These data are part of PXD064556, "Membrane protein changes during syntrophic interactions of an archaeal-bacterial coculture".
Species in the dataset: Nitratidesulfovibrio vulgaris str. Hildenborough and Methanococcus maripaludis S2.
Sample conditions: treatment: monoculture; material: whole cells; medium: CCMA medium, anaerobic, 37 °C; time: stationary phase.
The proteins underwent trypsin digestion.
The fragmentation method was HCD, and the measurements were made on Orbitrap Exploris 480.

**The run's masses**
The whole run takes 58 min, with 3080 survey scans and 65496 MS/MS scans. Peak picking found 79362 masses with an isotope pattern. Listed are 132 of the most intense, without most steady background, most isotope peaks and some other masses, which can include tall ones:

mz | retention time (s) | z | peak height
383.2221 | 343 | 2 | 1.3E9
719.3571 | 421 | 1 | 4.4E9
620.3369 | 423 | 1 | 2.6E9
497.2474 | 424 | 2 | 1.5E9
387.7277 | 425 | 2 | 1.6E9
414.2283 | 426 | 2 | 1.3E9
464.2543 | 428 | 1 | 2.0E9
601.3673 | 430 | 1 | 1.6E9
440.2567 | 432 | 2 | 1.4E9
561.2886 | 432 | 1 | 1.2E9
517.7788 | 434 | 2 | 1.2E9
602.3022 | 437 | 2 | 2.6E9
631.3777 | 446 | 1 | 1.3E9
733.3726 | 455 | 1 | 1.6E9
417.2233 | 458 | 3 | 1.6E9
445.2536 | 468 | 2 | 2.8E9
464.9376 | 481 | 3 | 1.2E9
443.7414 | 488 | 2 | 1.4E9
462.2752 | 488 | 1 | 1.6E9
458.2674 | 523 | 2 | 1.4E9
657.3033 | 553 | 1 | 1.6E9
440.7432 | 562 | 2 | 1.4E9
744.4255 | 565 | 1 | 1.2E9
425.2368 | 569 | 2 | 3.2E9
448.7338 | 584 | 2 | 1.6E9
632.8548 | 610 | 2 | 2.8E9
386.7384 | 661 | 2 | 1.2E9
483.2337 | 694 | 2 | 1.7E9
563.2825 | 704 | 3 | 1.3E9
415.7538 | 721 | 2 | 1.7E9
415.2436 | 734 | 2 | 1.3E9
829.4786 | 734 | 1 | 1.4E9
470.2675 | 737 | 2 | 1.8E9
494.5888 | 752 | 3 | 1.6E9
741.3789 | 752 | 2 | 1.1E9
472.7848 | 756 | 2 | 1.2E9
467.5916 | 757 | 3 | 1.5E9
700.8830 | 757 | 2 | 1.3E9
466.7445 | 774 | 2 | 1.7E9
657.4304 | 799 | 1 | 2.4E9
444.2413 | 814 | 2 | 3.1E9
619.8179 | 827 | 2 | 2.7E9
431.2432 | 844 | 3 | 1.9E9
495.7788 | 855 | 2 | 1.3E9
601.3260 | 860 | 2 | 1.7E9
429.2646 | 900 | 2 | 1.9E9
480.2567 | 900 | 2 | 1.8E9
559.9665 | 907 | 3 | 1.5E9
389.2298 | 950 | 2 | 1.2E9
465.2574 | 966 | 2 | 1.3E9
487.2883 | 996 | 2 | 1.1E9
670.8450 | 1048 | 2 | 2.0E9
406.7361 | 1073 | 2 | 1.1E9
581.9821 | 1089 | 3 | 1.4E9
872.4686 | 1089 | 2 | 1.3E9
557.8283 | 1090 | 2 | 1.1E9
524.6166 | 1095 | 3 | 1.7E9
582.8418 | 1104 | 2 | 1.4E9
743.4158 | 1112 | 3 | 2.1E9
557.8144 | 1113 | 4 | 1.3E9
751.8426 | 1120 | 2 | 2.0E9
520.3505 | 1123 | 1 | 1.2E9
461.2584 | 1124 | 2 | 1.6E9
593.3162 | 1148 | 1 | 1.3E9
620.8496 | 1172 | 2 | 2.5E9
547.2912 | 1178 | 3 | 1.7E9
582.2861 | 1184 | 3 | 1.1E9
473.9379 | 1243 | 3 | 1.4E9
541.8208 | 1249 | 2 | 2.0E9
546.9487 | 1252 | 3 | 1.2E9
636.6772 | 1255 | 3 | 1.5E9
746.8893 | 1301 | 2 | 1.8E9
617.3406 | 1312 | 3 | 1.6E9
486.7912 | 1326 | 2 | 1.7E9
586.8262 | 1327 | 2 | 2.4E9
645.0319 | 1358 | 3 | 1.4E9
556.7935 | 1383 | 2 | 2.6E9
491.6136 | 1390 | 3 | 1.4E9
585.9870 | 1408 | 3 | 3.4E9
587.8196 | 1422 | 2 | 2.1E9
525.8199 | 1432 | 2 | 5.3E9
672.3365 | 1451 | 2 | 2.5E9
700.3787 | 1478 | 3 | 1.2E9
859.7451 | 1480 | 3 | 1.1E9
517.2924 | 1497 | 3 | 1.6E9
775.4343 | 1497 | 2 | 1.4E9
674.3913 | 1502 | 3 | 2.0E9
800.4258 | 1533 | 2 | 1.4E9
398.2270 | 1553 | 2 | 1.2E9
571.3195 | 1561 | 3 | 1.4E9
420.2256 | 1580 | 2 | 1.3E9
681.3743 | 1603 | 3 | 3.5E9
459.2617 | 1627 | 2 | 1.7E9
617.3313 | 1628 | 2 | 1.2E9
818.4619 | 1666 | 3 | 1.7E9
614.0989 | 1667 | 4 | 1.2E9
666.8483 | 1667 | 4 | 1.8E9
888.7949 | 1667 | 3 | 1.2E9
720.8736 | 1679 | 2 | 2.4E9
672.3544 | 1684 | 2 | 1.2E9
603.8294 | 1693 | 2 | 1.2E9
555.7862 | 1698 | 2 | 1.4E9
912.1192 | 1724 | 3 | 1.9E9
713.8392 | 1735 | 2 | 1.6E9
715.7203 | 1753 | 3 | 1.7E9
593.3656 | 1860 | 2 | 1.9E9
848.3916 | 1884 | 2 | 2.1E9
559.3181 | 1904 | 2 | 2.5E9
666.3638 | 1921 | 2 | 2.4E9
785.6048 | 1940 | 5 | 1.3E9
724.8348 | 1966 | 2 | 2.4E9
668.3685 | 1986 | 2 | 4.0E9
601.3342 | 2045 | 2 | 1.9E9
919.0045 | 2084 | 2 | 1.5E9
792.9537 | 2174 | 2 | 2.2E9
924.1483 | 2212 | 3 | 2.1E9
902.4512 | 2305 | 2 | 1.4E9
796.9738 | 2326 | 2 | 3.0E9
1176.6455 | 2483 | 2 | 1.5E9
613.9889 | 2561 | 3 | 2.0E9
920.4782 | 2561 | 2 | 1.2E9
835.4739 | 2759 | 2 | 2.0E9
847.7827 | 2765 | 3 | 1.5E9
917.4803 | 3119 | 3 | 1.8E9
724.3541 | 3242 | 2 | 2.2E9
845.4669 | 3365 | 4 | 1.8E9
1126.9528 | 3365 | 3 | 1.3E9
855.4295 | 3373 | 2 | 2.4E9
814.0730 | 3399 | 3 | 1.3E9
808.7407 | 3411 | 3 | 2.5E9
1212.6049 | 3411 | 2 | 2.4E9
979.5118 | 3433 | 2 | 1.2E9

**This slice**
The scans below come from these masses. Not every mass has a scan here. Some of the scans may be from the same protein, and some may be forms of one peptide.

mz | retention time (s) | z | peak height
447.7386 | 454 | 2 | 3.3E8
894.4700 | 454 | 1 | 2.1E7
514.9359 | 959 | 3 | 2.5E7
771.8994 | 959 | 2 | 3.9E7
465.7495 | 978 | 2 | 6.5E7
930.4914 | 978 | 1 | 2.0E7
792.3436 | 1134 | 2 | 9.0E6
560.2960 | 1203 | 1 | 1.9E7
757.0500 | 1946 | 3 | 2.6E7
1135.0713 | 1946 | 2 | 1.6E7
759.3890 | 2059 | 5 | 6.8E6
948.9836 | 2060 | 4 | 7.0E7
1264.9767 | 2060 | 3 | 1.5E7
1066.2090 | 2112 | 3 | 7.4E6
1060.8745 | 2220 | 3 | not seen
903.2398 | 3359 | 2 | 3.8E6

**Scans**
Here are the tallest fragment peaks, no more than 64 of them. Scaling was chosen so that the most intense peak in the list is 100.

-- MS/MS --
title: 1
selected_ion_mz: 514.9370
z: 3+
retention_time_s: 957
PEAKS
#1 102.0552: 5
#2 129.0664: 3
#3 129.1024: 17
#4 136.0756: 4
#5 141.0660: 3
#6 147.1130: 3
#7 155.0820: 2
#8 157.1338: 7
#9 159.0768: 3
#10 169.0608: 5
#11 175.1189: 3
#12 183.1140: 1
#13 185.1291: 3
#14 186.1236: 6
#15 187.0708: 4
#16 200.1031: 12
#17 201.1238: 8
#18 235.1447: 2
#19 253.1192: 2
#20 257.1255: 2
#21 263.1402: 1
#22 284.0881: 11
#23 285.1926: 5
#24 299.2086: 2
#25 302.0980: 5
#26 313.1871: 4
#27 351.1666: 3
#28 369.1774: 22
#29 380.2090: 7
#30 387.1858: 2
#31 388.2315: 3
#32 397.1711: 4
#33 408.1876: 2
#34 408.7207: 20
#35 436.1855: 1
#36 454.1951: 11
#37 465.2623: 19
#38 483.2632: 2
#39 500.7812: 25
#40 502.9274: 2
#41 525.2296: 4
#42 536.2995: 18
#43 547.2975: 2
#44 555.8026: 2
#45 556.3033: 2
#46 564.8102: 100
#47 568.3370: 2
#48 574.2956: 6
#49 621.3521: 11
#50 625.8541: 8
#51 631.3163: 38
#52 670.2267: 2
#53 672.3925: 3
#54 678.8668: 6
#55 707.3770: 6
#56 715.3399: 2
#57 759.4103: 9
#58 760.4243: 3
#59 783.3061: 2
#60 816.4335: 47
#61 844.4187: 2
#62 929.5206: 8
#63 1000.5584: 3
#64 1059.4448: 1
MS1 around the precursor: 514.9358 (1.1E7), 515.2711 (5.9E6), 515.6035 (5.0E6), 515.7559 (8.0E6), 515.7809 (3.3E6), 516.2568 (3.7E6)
Peptide call: EGDIGAAIGKGGENVR (prob. 99%)
Peaks accounted for:
- 175.1189: y1
- 388.2315: y3
- 574.2956: y5
- 631.3163: y6
- 759.4103: y7
- 380.2090: y7 2+
- 816.4335: y8
- 408.7207: y8 2+
- 929.5206: y9
- 465.2623: y9 2+
- 1000.5584: y10
- 500.7812: y10 2+
- 536.2995: y11 2+
- 564.8102: y12 2+
- 621.3521: y13 2+
- 678.8668: y14 2+
- 707.3770: y15 2+
- 187.0708: b2
- 302.0980: b3
- 555.8026: y12-H2O 2+
- 169.0608: b2-H2O
- 284.0881: b3-H2O
- 397.1711: b4-H2O
- 454.1951: b5-H2O
- 525.2296: b6-H2O
- 102.0552: a1
- 159.0768: a2
- 129.0664: int(GA)
- 157.1338: int(AI-CO)
- 185.1291: int(AI)
- 186.1236: int(GK)
- 200.1031: int(GAA)
- 299.2086: int(IGK)
- 313.1871: int(IGAA)
- 556.3033: y12-H2O 2+ isotope

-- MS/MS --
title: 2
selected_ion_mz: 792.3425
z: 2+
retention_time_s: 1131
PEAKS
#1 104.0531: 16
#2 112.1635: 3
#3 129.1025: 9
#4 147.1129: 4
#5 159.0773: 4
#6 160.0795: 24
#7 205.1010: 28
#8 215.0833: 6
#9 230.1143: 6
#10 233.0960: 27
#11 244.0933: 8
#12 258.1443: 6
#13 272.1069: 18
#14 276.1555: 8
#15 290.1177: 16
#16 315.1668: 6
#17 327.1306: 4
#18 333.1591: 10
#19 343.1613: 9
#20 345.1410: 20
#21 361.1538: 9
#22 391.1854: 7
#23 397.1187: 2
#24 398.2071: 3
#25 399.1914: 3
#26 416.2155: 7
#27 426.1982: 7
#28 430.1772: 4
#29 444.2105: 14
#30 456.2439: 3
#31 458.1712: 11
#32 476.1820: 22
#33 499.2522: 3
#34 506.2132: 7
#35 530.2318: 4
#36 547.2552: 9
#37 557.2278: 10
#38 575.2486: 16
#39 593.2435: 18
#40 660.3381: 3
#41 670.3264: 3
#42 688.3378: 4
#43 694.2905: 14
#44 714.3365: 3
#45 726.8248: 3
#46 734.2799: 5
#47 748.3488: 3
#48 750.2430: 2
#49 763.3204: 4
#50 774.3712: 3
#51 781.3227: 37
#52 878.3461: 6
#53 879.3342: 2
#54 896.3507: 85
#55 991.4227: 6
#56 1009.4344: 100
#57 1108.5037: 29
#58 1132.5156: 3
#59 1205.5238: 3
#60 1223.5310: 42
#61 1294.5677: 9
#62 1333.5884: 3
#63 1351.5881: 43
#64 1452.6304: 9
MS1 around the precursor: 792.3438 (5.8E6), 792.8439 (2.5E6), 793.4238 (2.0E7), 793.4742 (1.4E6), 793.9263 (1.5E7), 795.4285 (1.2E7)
Peptide call: MTGADVIDSTSDDEK (prob. 99%)
Peaks accounted for:
- 147.1129: y1
- 276.1555: y2
- 391.1854: y3
- 506.2132: y4
- 593.2435: y5
- 694.2905: y6
- 781.3227: y7
- 896.3507: y8
- 1009.4344: y9
- 1108.5037: y10
- 1223.5310: y11
- 1294.5677: y12
- 1351.5881: y13
- 1452.6304: y14
- 726.8248: y14 2+
- 233.0960: b2
- 290.1177: b3
- 361.1538: b4
- 476.1820: b5
- 575.2486: b6
- 688.3378: b7
- 129.1025: y1-H2O
- 258.1443: y2-H2O
- 878.3461: y8-H2O
- 1205.5238: y11-H2O
- 1333.5884: y13-H2O
- 215.0833: b2-H2O
- 272.1069: b3-H2O
- 458.1712: b5-H2O
- 670.3264: b7-H2O
- 205.1010: a2
- 333.1591: a4
- 547.2552: a6
- 660.3381: a7
- 159.0773: int(TG)
- 230.1143: int(TGA)
- 244.0933: int(GAD)
- 343.1613: int(GADV)
- 345.1410: int(TGAD)
- 104.0531: M immonium

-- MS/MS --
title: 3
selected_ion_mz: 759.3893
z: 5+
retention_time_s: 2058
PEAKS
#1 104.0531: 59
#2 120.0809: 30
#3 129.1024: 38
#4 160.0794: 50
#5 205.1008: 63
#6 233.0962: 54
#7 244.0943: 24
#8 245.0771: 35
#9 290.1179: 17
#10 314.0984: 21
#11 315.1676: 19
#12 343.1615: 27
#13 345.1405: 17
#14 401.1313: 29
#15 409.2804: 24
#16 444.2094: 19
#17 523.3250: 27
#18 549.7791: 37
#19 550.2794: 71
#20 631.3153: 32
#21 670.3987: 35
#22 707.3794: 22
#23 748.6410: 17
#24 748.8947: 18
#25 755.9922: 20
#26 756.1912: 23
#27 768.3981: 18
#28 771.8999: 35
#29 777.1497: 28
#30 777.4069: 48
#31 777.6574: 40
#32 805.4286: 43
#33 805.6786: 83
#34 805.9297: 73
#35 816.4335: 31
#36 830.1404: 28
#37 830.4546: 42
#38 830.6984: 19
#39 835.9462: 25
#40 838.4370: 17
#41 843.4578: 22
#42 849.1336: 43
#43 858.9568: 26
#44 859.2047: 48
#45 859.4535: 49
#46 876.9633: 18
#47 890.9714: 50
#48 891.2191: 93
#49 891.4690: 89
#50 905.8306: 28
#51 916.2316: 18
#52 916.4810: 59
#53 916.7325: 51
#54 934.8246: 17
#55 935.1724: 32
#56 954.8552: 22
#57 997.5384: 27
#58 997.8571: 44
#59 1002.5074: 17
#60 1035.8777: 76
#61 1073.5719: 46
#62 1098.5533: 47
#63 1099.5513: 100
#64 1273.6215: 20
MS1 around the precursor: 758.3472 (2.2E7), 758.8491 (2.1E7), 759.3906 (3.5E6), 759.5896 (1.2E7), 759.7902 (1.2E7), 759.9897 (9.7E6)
Relative to scan 1, this peptide measures about 2250.12 Da heavier. Shared peaks include scan 1's y6, y8 and y15 2+.
Peptide call: MTGADVIDSTSDDEKIVFVVKEGDIGAAIGKGGENVR (prob. 90%)
Peaks accounted for:
- 631.3153: y6
- 816.4335: y8
- 707.3794: y15 2+
- 771.8999: y16 2+
- 835.9462: y17 2+
- 905.8306: y26 3+
- 934.8246: y27 3+
- 997.5384: y29 3+
- 1035.8777: y30 3+
- 1073.5719: y31 3+
- 233.0962: b2
- 290.1179: b3
- 876.9633: y18-NH3 2+
- 205.1008: a2
- 755.9922: p-NH3 5+
- 244.0943: int(GAD)
- 315.1676: int(KEG)
- 343.1615: int(ENV)
- 345.1405: int(TGAD)
- 104.0531: M immonium
- 120.0809: F immonium
- 756.1912: p-NH3 5+ isotope

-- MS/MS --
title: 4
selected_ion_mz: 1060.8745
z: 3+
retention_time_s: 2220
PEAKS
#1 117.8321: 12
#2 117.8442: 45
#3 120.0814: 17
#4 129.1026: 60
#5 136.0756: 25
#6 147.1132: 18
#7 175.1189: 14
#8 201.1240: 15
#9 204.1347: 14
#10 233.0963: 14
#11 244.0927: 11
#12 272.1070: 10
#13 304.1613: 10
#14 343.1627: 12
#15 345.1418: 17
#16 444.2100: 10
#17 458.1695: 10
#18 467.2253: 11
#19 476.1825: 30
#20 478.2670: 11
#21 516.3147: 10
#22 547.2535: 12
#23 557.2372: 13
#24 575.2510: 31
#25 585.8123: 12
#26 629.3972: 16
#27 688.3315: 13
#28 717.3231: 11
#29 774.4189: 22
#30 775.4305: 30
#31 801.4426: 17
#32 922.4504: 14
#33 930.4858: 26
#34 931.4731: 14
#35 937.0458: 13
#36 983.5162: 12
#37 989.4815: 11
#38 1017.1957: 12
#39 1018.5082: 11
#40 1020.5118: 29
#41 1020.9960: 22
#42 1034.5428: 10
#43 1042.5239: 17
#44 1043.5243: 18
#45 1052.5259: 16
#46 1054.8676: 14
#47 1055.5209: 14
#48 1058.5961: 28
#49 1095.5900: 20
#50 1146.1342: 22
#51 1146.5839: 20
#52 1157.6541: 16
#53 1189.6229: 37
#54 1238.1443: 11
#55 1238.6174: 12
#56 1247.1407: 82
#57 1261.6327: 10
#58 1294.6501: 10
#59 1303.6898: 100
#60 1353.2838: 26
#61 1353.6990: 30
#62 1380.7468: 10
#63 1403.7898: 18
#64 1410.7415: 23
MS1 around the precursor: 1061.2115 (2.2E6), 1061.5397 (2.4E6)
Against scan 2, this peptide measures about 1596.93 Da heavier. Recurring here: that scan's b2, b5, b6, b7 and y1.
Peptide call: MTGADVIDSTSDDEKIVFVVKEGDIGAAIGK (prob. 99%)
Peaks accounted for:
- 147.1132: y1
- 204.1347: y2
- 516.3147: y6
- 629.3972: y7
- 801.4426: y9
- 930.4858: y10
- 1058.5961: y11
- 1157.6541: y12
- 1403.7898: y14
- 937.0458: y18 2+
- 1095.5900: y21 2+
- 1189.6229: y23 2+
- 1247.1407: y24 2+
- 1303.6898: y25 2+
- 1410.7415: y27 2+
- 983.5162: y29 3+
- 1017.1957: y30 3+
- 233.0963: b2
- 476.1825: b5
- 575.2510: b6
- 688.3315: b7
- 129.1026: y1-H2O
- 1238.1443: y24-H2O 2+
- 1238.6174: y24-NH3 2+
- 272.1070: b3-H2O
- 458.1695: b5-H2O
- 557.2372: b6-H2O
- 547.2535: a6
- 1054.8676: p-H2O 3+
- 244.0927: int(GAD)
- 343.1627: int(GADV)
- 345.1418: int(TGAD)
- 120.0814: F immonium

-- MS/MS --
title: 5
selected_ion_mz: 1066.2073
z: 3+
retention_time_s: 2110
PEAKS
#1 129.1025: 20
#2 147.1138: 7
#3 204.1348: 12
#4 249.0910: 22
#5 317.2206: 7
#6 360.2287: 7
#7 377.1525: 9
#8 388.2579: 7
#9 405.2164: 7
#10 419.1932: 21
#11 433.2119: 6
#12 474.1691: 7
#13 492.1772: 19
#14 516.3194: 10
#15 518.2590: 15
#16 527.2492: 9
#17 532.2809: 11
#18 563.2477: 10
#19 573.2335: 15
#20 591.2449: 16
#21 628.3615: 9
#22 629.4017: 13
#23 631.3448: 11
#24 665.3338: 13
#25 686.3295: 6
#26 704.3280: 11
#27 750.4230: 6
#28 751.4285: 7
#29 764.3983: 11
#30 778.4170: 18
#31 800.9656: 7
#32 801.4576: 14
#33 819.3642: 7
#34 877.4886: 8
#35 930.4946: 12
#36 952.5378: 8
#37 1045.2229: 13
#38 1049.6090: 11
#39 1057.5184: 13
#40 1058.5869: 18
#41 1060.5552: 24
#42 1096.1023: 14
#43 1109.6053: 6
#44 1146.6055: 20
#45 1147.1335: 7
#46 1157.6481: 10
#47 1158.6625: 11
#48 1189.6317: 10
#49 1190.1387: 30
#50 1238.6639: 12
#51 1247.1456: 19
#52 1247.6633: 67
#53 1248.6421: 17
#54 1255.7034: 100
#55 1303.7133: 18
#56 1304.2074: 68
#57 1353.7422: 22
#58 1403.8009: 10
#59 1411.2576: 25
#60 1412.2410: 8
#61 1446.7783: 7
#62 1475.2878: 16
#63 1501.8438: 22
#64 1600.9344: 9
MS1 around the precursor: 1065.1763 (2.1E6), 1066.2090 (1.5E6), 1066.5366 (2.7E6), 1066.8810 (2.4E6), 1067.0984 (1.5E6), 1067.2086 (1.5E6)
Against scan 4, this peptide measures about 16.00 Da heavier. The peaks in common include scan 4's y9, y10, y11, y12, y14, y23 2+, y24 2+ and y25 2+. Moved by the same mass: that scan's b2 to 249.0910, b5 to 492.1772, b6 to 591.2449, b7 to 704.3280.
Peptide call: M(ox)TGADVIDSTSDDEKIVFVVKEGDIGAAIGK (prob. 99%)
Peaks accounted for:
- 147.1138: y1
- 204.1348: y2
- 317.2206: y3
- 388.2579: y4
- 516.3194: y6
- 629.4017: y7
- 801.4576: y9
- 930.4946: y10
- 1058.5869: y11
- 1157.6481: y12
- 1403.8009: y14
- 1189.6317: y23 2+
- 1247.1456: y24 2+
- 1303.7133: y25 2+
- 249.0910: b2
- 377.1525: b4
- 492.1772: b5
- 591.2449: b6
- 704.3280: b7
- 819.3642: b8
- 129.1025: y1-H2O
- 474.1691: b5-H2O
- 527.2492: b6-CH4SO
- 573.2335: b6-H2O
- 686.3295: b7-H2O
Looks chimeric with: IDGFVVFVPNAEKGSVINVK [z=2] - y3 360.2287, b4 433.2119, b5 532.2809, b6 631.3448, b7 778.4170, b8 877.4886, y12 1255.7034, y14 1501.8438

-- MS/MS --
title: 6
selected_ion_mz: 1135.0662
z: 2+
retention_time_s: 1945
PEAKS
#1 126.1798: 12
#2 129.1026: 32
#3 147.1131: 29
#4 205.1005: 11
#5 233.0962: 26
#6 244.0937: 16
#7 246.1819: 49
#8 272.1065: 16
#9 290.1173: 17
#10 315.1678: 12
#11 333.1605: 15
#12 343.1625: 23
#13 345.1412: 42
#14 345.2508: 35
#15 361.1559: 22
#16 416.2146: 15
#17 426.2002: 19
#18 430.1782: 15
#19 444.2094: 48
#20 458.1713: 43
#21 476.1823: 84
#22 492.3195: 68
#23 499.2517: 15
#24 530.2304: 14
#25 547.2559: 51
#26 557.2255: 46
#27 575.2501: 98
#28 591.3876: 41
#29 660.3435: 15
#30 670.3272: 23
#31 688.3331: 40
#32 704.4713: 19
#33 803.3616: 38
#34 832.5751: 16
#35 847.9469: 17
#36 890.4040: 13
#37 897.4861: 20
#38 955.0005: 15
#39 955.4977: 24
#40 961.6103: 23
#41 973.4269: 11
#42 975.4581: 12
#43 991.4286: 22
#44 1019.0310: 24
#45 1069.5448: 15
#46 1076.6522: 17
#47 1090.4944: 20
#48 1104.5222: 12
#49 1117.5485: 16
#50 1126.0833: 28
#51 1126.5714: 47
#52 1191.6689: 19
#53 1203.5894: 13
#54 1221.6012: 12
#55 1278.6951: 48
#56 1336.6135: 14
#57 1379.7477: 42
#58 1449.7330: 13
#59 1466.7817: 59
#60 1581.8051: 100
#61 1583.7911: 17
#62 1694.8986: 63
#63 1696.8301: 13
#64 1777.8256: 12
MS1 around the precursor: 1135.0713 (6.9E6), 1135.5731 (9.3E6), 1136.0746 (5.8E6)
Against scan 2, this peptide measures about 685.45 Da heavier. The peaks in common include scan 2's b2, b3, b4, b5, b6, b7 and y1. Shifted by that mass: that scan's y2 to 961.6103 (y8 here), y4 to 1191.6689 (y10 here), y5 to 1278.6951 (y11 here), y6 to 1379.7477 (y12 here), y7 to 1466.7817 (y13 here).
Peptide call: MTGADVIDSTSDDEKIVFVVK (prob. 99%)
Peaks accounted for:
- 147.1131: y1
- 246.1819: y2
- 345.2508: y3
- 492.3195: y4
- 591.3876: y5
- 704.4713: y6
- 832.5751: y7
- 961.6103: y8
- 1191.6689: y10
- 1278.6951: y11
- 1379.7477: y12
- 1466.7817: y13
- 1581.8051: y14
- 1694.8986: y15
- 847.9469: y15 2+
- 897.4861: y16 2+
- 955.0005: y17 2+
- 1019.0310: y19 2+
- 1069.5448: y20 2+
- 233.0962: b2
- 290.1173: b3
- 361.1559: b4
- 476.1823: b5
- 575.2501: b6
- 688.3331: b7
- 803.3616: b8
- 890.4040: b9
- 1777.8256: b17
- 129.1026: y1-H2O
- 272.1065: b3-H2O
- 458.1713: b5-H2O
- 670.3272: b7-H2O
- 973.4269: b10-H2O
- 205.1005: a2
- 333.1605: a4
- 547.2559: a6
- 660.3435: a7
- 244.0937: int(GAD)
- 343.1625: int(GADV)
- 345.1412: int(TGAD)
- 955.4977: y17 2+ isotope

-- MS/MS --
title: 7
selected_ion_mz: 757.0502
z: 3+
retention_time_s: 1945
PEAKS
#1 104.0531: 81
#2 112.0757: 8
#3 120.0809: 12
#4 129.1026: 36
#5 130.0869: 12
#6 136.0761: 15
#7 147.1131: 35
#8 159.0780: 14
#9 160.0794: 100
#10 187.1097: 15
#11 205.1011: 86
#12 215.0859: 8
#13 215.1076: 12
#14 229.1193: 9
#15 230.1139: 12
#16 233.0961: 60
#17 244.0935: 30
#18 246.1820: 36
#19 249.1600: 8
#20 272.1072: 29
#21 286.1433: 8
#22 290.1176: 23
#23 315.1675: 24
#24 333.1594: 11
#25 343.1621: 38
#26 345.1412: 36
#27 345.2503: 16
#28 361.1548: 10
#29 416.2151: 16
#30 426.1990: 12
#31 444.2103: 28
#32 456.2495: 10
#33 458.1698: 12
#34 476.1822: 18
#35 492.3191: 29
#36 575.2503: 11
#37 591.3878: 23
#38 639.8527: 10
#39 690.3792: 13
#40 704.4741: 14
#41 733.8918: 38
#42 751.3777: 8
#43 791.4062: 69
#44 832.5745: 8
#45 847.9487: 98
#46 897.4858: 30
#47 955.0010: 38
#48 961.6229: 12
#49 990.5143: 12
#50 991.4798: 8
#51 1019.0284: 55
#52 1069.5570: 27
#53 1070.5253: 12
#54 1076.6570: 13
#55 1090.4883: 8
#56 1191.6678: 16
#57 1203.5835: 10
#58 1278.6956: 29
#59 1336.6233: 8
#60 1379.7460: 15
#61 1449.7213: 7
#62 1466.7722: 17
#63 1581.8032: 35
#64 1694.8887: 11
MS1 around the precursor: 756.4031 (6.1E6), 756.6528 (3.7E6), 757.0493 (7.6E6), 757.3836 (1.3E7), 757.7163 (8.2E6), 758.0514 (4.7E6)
Same neutral mass as scan 6, in a different charge state and at about the same time. Recurring here: scan 6's y13, y14, y15, y15 2+, y16 2+, y17 2+, y19 2+ and y20 2+.
Peptide call: MTGADVIDSTSDDEKIVFVVK (prob. 99%)
Peaks accounted for:
- 147.1131: y1
- 246.1820: y2
- 345.2503: y3
- 492.3191: y4
- 591.3878: y5
- 704.4741: y6
- 832.5745: y7
- 1191.6678: y10
- 1278.6956: y11
- 639.8527: y11 2+
- 1379.7460: y12
- 690.3792: y12 2+
- 1466.7722: y13
- 733.8918: y13 2+
- 1581.8032: y14
- 791.4062: y14 2+
- 1694.8887: y15
- 847.9487: y15 2+
- 897.4858: y16 2+
- 955.0010: y17 2+
- 990.5143: y18 2+
- 1019.0284: y19 2+
- 1069.5570: y20 2+
- 233.0961: b2
- 290.1176: b3
- 361.1548: b4
- 476.1822: b5
- 575.2503: b6
- 129.1026: y1-H2O
- 130.0869: y1-NH3
- 215.0859: b2-H2O
- 272.1072: b3-H2O
- 458.1698: b5-H2O
- 205.1011: a2
- 333.1594: a4
- 751.3777: p-NH3 3+
- 159.0780: int(TG)
- 229.1193: int(ID)
- 230.1139: int(TGA)
- 244.0935: int(GAD)
- 343.1621: int(GADV)
- 345.1412: int(TGAD)
- 104.0531: M immonium
- 120.0809: F immonium

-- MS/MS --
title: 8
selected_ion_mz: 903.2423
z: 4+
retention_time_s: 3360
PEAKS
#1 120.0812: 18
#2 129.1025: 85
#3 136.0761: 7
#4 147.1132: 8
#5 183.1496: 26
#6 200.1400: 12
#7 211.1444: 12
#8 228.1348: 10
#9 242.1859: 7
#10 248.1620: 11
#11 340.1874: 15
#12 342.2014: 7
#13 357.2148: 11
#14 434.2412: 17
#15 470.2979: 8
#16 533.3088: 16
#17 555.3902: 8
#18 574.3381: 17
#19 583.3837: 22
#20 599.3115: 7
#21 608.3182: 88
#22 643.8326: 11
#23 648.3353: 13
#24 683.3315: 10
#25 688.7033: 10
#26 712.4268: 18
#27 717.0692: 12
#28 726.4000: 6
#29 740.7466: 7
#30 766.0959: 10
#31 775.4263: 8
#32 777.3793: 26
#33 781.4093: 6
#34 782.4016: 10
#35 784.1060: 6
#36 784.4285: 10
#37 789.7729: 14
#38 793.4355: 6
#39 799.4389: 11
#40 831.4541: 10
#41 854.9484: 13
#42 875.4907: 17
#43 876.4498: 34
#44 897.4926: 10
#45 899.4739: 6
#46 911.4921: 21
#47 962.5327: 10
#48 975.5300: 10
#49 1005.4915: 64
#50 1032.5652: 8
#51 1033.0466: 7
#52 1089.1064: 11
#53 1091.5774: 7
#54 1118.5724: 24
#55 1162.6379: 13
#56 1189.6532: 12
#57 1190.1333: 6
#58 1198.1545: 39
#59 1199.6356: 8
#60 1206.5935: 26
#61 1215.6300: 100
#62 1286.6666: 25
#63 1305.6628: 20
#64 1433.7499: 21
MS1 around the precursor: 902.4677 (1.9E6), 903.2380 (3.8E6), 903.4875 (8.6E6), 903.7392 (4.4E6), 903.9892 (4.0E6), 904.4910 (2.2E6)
Peptide call: KIDLIEYSEDVKQFIKNIFAPIEVEDVWTK (prob. 90%)
Peaks accounted for:
- 147.1132: y1
- 248.1620: y2
- 434.2412: y3
- 533.3088: y4
- 648.3353: y5
- 777.3793: y6
- 876.4498: y7
- 1005.4915: y8
- 1118.5724: y9
- 1215.6300: y10
- 608.3182: y10 2+
- 1286.6666: y11
- 643.8326: y11 2+
- 242.1859: b2
- 357.2148: b3
- 470.2979: b4
- 583.3837: b5
- 712.4268: b6
- 875.4907: b7
- 962.5327: b8
- 1091.5774: b9
- 1206.5935: b10
- 1305.6628: b11
- 1433.7499: b12
- 781.4093: b13 2+
- 854.9484: b14 2+
- 911.4921: b15 2+
- 975.5300: b16 2+
- 1032.5652: b17 2+
- 688.7033: b17 3+
- 1089.1064: b18 2+
- 726.4000: b18 3+
- 1162.6379: b19 2+
- 775.4263: b19 3+
- 1198.1545: b20 2+
- 831.4541: b21 3+
- 129.1025: y1-H2O
- 599.3115: y10-H2O 2+
- 340.1874: b3-NH3
- 1189.6532: b20-NH3 2+
- 555.3902: a5
- 183.1496: int(PI-CO)
- 200.1400: int(NI-CO)
- 211.1444: int(PI)
- 228.1348: int(NI)
- 342.2014: int(IDL)
- 683.3315: int(PIEVED)
- 120.0812: F immonium
- 136.0761: Y immonium

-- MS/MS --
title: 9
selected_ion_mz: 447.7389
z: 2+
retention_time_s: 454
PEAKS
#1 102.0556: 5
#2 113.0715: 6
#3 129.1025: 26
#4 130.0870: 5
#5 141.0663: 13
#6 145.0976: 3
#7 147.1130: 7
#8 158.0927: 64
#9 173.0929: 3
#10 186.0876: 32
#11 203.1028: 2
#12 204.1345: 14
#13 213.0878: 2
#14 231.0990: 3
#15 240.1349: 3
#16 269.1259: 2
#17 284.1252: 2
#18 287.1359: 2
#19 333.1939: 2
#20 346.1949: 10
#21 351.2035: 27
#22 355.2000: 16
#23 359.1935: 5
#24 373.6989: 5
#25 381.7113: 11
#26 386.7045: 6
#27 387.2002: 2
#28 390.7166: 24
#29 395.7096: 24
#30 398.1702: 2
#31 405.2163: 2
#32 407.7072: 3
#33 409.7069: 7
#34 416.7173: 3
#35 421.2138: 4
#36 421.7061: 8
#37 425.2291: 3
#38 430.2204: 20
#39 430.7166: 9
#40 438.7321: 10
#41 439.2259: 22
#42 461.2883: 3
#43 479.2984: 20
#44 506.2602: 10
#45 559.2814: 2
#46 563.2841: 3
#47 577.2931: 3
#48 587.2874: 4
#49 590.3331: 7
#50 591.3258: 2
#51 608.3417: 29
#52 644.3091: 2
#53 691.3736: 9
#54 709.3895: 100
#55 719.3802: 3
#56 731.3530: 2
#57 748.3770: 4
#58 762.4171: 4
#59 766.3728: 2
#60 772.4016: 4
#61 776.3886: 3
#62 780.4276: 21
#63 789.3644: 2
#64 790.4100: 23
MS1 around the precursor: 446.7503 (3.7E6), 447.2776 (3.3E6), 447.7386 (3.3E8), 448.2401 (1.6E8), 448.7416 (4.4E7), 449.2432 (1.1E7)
Peptide call: NATEKFGK (prob. 99%)
Peaks accounted for:
- 147.1130: y1
- 204.1345: y2
- 351.2035: y3
- 479.2984: y4
- 608.3417: y5
- 709.3895: y6
- 355.2000: y6 2+
- 780.4276: y7
- 390.7166: y7 2+
- 186.0876: b2
- 287.1359: b3
- 129.1025: y1-H2O
- 130.0870: y1-NH3
- 333.1939: y3-H2O
- 461.2883: y4-H2O
- 590.3331: y5-H2O
- 691.3736: y6-H2O
- 346.1949: y6-H2O 2+
- 762.4171: y7-H2O
- 381.7113: y7-H2O 2+
- 269.1259: b3-H2O
- 398.1702: b4-H2O
- 158.0927: a2
- 438.7321: p-H2O 2+
- 439.2259: p-NH3 2+
- 145.0976: int(AT-CO)
- 173.0929: int(AT)
- 203.1028: int(TE-CO)
- 213.0878: int(TE-H2O)
- 231.0990: int(TE)
- 359.1935: int(TEK)
- 405.2163: int(EKF)
- 506.2602: int(TEKF)
- 102.0556: E immonium

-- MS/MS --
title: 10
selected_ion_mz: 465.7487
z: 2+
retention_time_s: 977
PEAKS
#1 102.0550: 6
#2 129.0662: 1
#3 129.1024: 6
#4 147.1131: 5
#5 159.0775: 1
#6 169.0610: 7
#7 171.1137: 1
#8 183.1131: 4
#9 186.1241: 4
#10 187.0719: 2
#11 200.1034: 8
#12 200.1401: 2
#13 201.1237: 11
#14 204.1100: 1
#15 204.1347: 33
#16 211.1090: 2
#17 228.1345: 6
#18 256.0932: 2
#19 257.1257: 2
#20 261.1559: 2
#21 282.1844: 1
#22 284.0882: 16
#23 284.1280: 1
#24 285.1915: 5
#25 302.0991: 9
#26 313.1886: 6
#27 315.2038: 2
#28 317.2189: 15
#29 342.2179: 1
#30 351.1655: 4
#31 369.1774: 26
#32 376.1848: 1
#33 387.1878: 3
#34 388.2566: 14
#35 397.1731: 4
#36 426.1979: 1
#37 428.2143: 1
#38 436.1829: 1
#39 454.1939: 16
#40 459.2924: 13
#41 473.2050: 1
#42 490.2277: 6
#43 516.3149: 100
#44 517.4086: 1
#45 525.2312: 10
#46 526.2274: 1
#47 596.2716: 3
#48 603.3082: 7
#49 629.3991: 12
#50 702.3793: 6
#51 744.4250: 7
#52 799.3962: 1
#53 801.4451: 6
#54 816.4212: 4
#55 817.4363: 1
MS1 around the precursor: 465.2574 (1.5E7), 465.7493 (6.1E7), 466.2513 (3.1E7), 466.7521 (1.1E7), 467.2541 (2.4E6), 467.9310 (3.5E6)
Relative to scan 1, this peptide measures about 612.31 Da lighter. Shared peaks include scan 1's b2 and b3. Moved by the same mass, divided by the ion's charge: that scan's y9 to 317.2189 (y3 here), y10 to 388.2566 (y4 here), y13 2+ to 315.2038 (y7 2+ here).
Peptide call: EGDIGAAIGK (prob. 99%)
Peaks accounted for:
- 147.1131: y1
- 204.1347: y2
- 317.2189: y3
- 388.2566: y4
- 459.2924: y5
- 516.3149: y6
- 629.3991: y7
- 315.2038: y7 2+
- 744.4250: y8
- 801.4451: y9
- 187.0719: b2
- 302.0991: b3
- 129.1024: y1-H2O
- 186.1241: y2-H2O
- 169.0610: b2-H2O
- 284.0882: b3-H2O
- 397.1731: b4-H2O
- 454.1939: b5-H2O
- 525.2312: b6-H2O
- 596.2716: b7-H2O
- 102.0550: a1
- 159.0775: a2
- 129.0662: int(GA)
- 171.1137: int(IG)
- 200.1034: int(GAA)
- 313.1886: int(IGAA)
Looks chimeric with: LNVLNDGGK [z=2] - b2 228.1345, y3 261.1559, y4 376.1848, y5 490.2277, y6 603.3082, y7 702.3793, y8 816.4212

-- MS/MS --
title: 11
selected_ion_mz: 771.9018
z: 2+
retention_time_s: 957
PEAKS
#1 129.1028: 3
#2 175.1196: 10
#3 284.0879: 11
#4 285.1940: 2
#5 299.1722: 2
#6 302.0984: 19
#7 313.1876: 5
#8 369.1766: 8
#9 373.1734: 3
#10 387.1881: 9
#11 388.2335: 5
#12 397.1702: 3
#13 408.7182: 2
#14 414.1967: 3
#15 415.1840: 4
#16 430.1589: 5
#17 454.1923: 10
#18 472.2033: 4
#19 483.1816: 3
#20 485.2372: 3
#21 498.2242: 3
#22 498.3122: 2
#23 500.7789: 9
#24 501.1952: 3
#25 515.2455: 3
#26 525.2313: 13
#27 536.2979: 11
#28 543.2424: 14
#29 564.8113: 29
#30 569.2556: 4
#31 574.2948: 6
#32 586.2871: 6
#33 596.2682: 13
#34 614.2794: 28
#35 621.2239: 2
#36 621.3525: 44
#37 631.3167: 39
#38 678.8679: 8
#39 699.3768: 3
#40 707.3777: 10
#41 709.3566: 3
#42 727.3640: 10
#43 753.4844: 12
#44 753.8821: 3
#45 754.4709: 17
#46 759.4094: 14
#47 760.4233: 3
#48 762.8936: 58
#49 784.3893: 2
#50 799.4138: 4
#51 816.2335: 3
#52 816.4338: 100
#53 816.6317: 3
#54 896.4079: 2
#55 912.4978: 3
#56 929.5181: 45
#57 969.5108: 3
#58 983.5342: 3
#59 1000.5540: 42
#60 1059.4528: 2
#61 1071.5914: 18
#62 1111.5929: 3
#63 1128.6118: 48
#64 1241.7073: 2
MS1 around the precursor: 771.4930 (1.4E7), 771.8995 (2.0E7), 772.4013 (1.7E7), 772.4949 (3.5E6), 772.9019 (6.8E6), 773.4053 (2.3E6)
The same neutral mass as scan 1, in a different charge state and at about the same time. Recurring here: that scan's y9, y10, y10 2+, y11 2+, y12 2+, y13 2+, y14 2+ and y15 2+.
Peptide call: EGDIGAAIGKGGENVR (prob. 99%)
Peaks accounted for:
- 175.1196: y1
- 388.2335: y3
- 574.2948: y5
- 631.3167: y6
- 759.4094: y7
- 816.4338: y8
- 408.7182: y8 2+
- 929.5181: y9
- 1000.5540: y10
- 500.7789: y10 2+
- 1071.5914: y11
- 536.2979: y11 2+
- 1128.6118: y12
- 564.8113: y12 2+
- 1241.7073: y13
- 621.3525: y13 2+
- 678.8679: y14 2+
- 707.3777: y15 2+
- 302.0984: b3
- 415.1840: b4
- 472.2033: b5
- 543.2424: b6
- 614.2794: b7
- 727.3640: b8
- 784.3893: b9
- 969.5108: b11
- 799.4138: y8-NH3
- 912.4978: y9-NH3
- 983.5342: y10-NH3
- 1111.5929: y12-NH3
- 284.0879: b3-H2O
- 397.1702: b4-H2O
- 454.1923: b5-H2O
- 525.2313: b6-H2O
- 596.2682: b7-H2O
- 709.3566: b8-H2O
- 387.1881: a4
- 515.2455: a6
- 586.2871: a7
- 762.8936: p-H2O 2+
- 313.1876: int(IGAA)

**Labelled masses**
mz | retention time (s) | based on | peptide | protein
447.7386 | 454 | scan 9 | NATEKFGK | nusA
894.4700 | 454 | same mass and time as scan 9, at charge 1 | NATEKFGK | nusA
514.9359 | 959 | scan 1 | EGDIGAAIGKGGENVR | nusA
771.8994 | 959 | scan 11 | EGDIGAAIGKGGENVR | nusA
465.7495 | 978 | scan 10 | EGDIGAAIGK | nusA
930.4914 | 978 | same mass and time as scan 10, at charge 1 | EGDIGAAIGK | nusA
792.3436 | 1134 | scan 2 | MTGADVIDSTSDDEK | nusA
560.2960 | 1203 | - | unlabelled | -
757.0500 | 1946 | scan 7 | MTGADVIDSTSDDEKIVFVVK | nusA
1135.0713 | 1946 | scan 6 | MTGADVIDSTSDDEKIVFVVK | nusA
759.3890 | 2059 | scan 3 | MTGADVIDSTSDDEKIVFVVKEGDIGAAIGKGGENVR | nusA
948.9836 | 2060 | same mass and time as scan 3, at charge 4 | MTGADVIDSTSDDEKIVFVVKEGDIGAAIGKGGENVR | nusA
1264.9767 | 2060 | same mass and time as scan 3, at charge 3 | MTGADVIDSTSDDEKIVFVVKEGDIGAAIGKGGENVR | nusA
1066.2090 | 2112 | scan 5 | M(ox)TGADVIDSTSDDEKIVFVVKEGDIGAAIGK | nusA
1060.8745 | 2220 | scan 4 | MTGADVIDSTSDDEKIVFVVKEGDIGAAIGK | nusA
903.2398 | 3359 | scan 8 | KIDLIEYSEDVKQFIKNIFAPIEVEDVWTK | nusA

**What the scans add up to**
- Scans 1, 2, 3, 4, 5, 6, 7, 8, 9, 10 and 11: 8 peptides of Probable transcription termination protein NusA (nusA, Q6LXI5). These scans cover residues 19-93 of its 173 residues.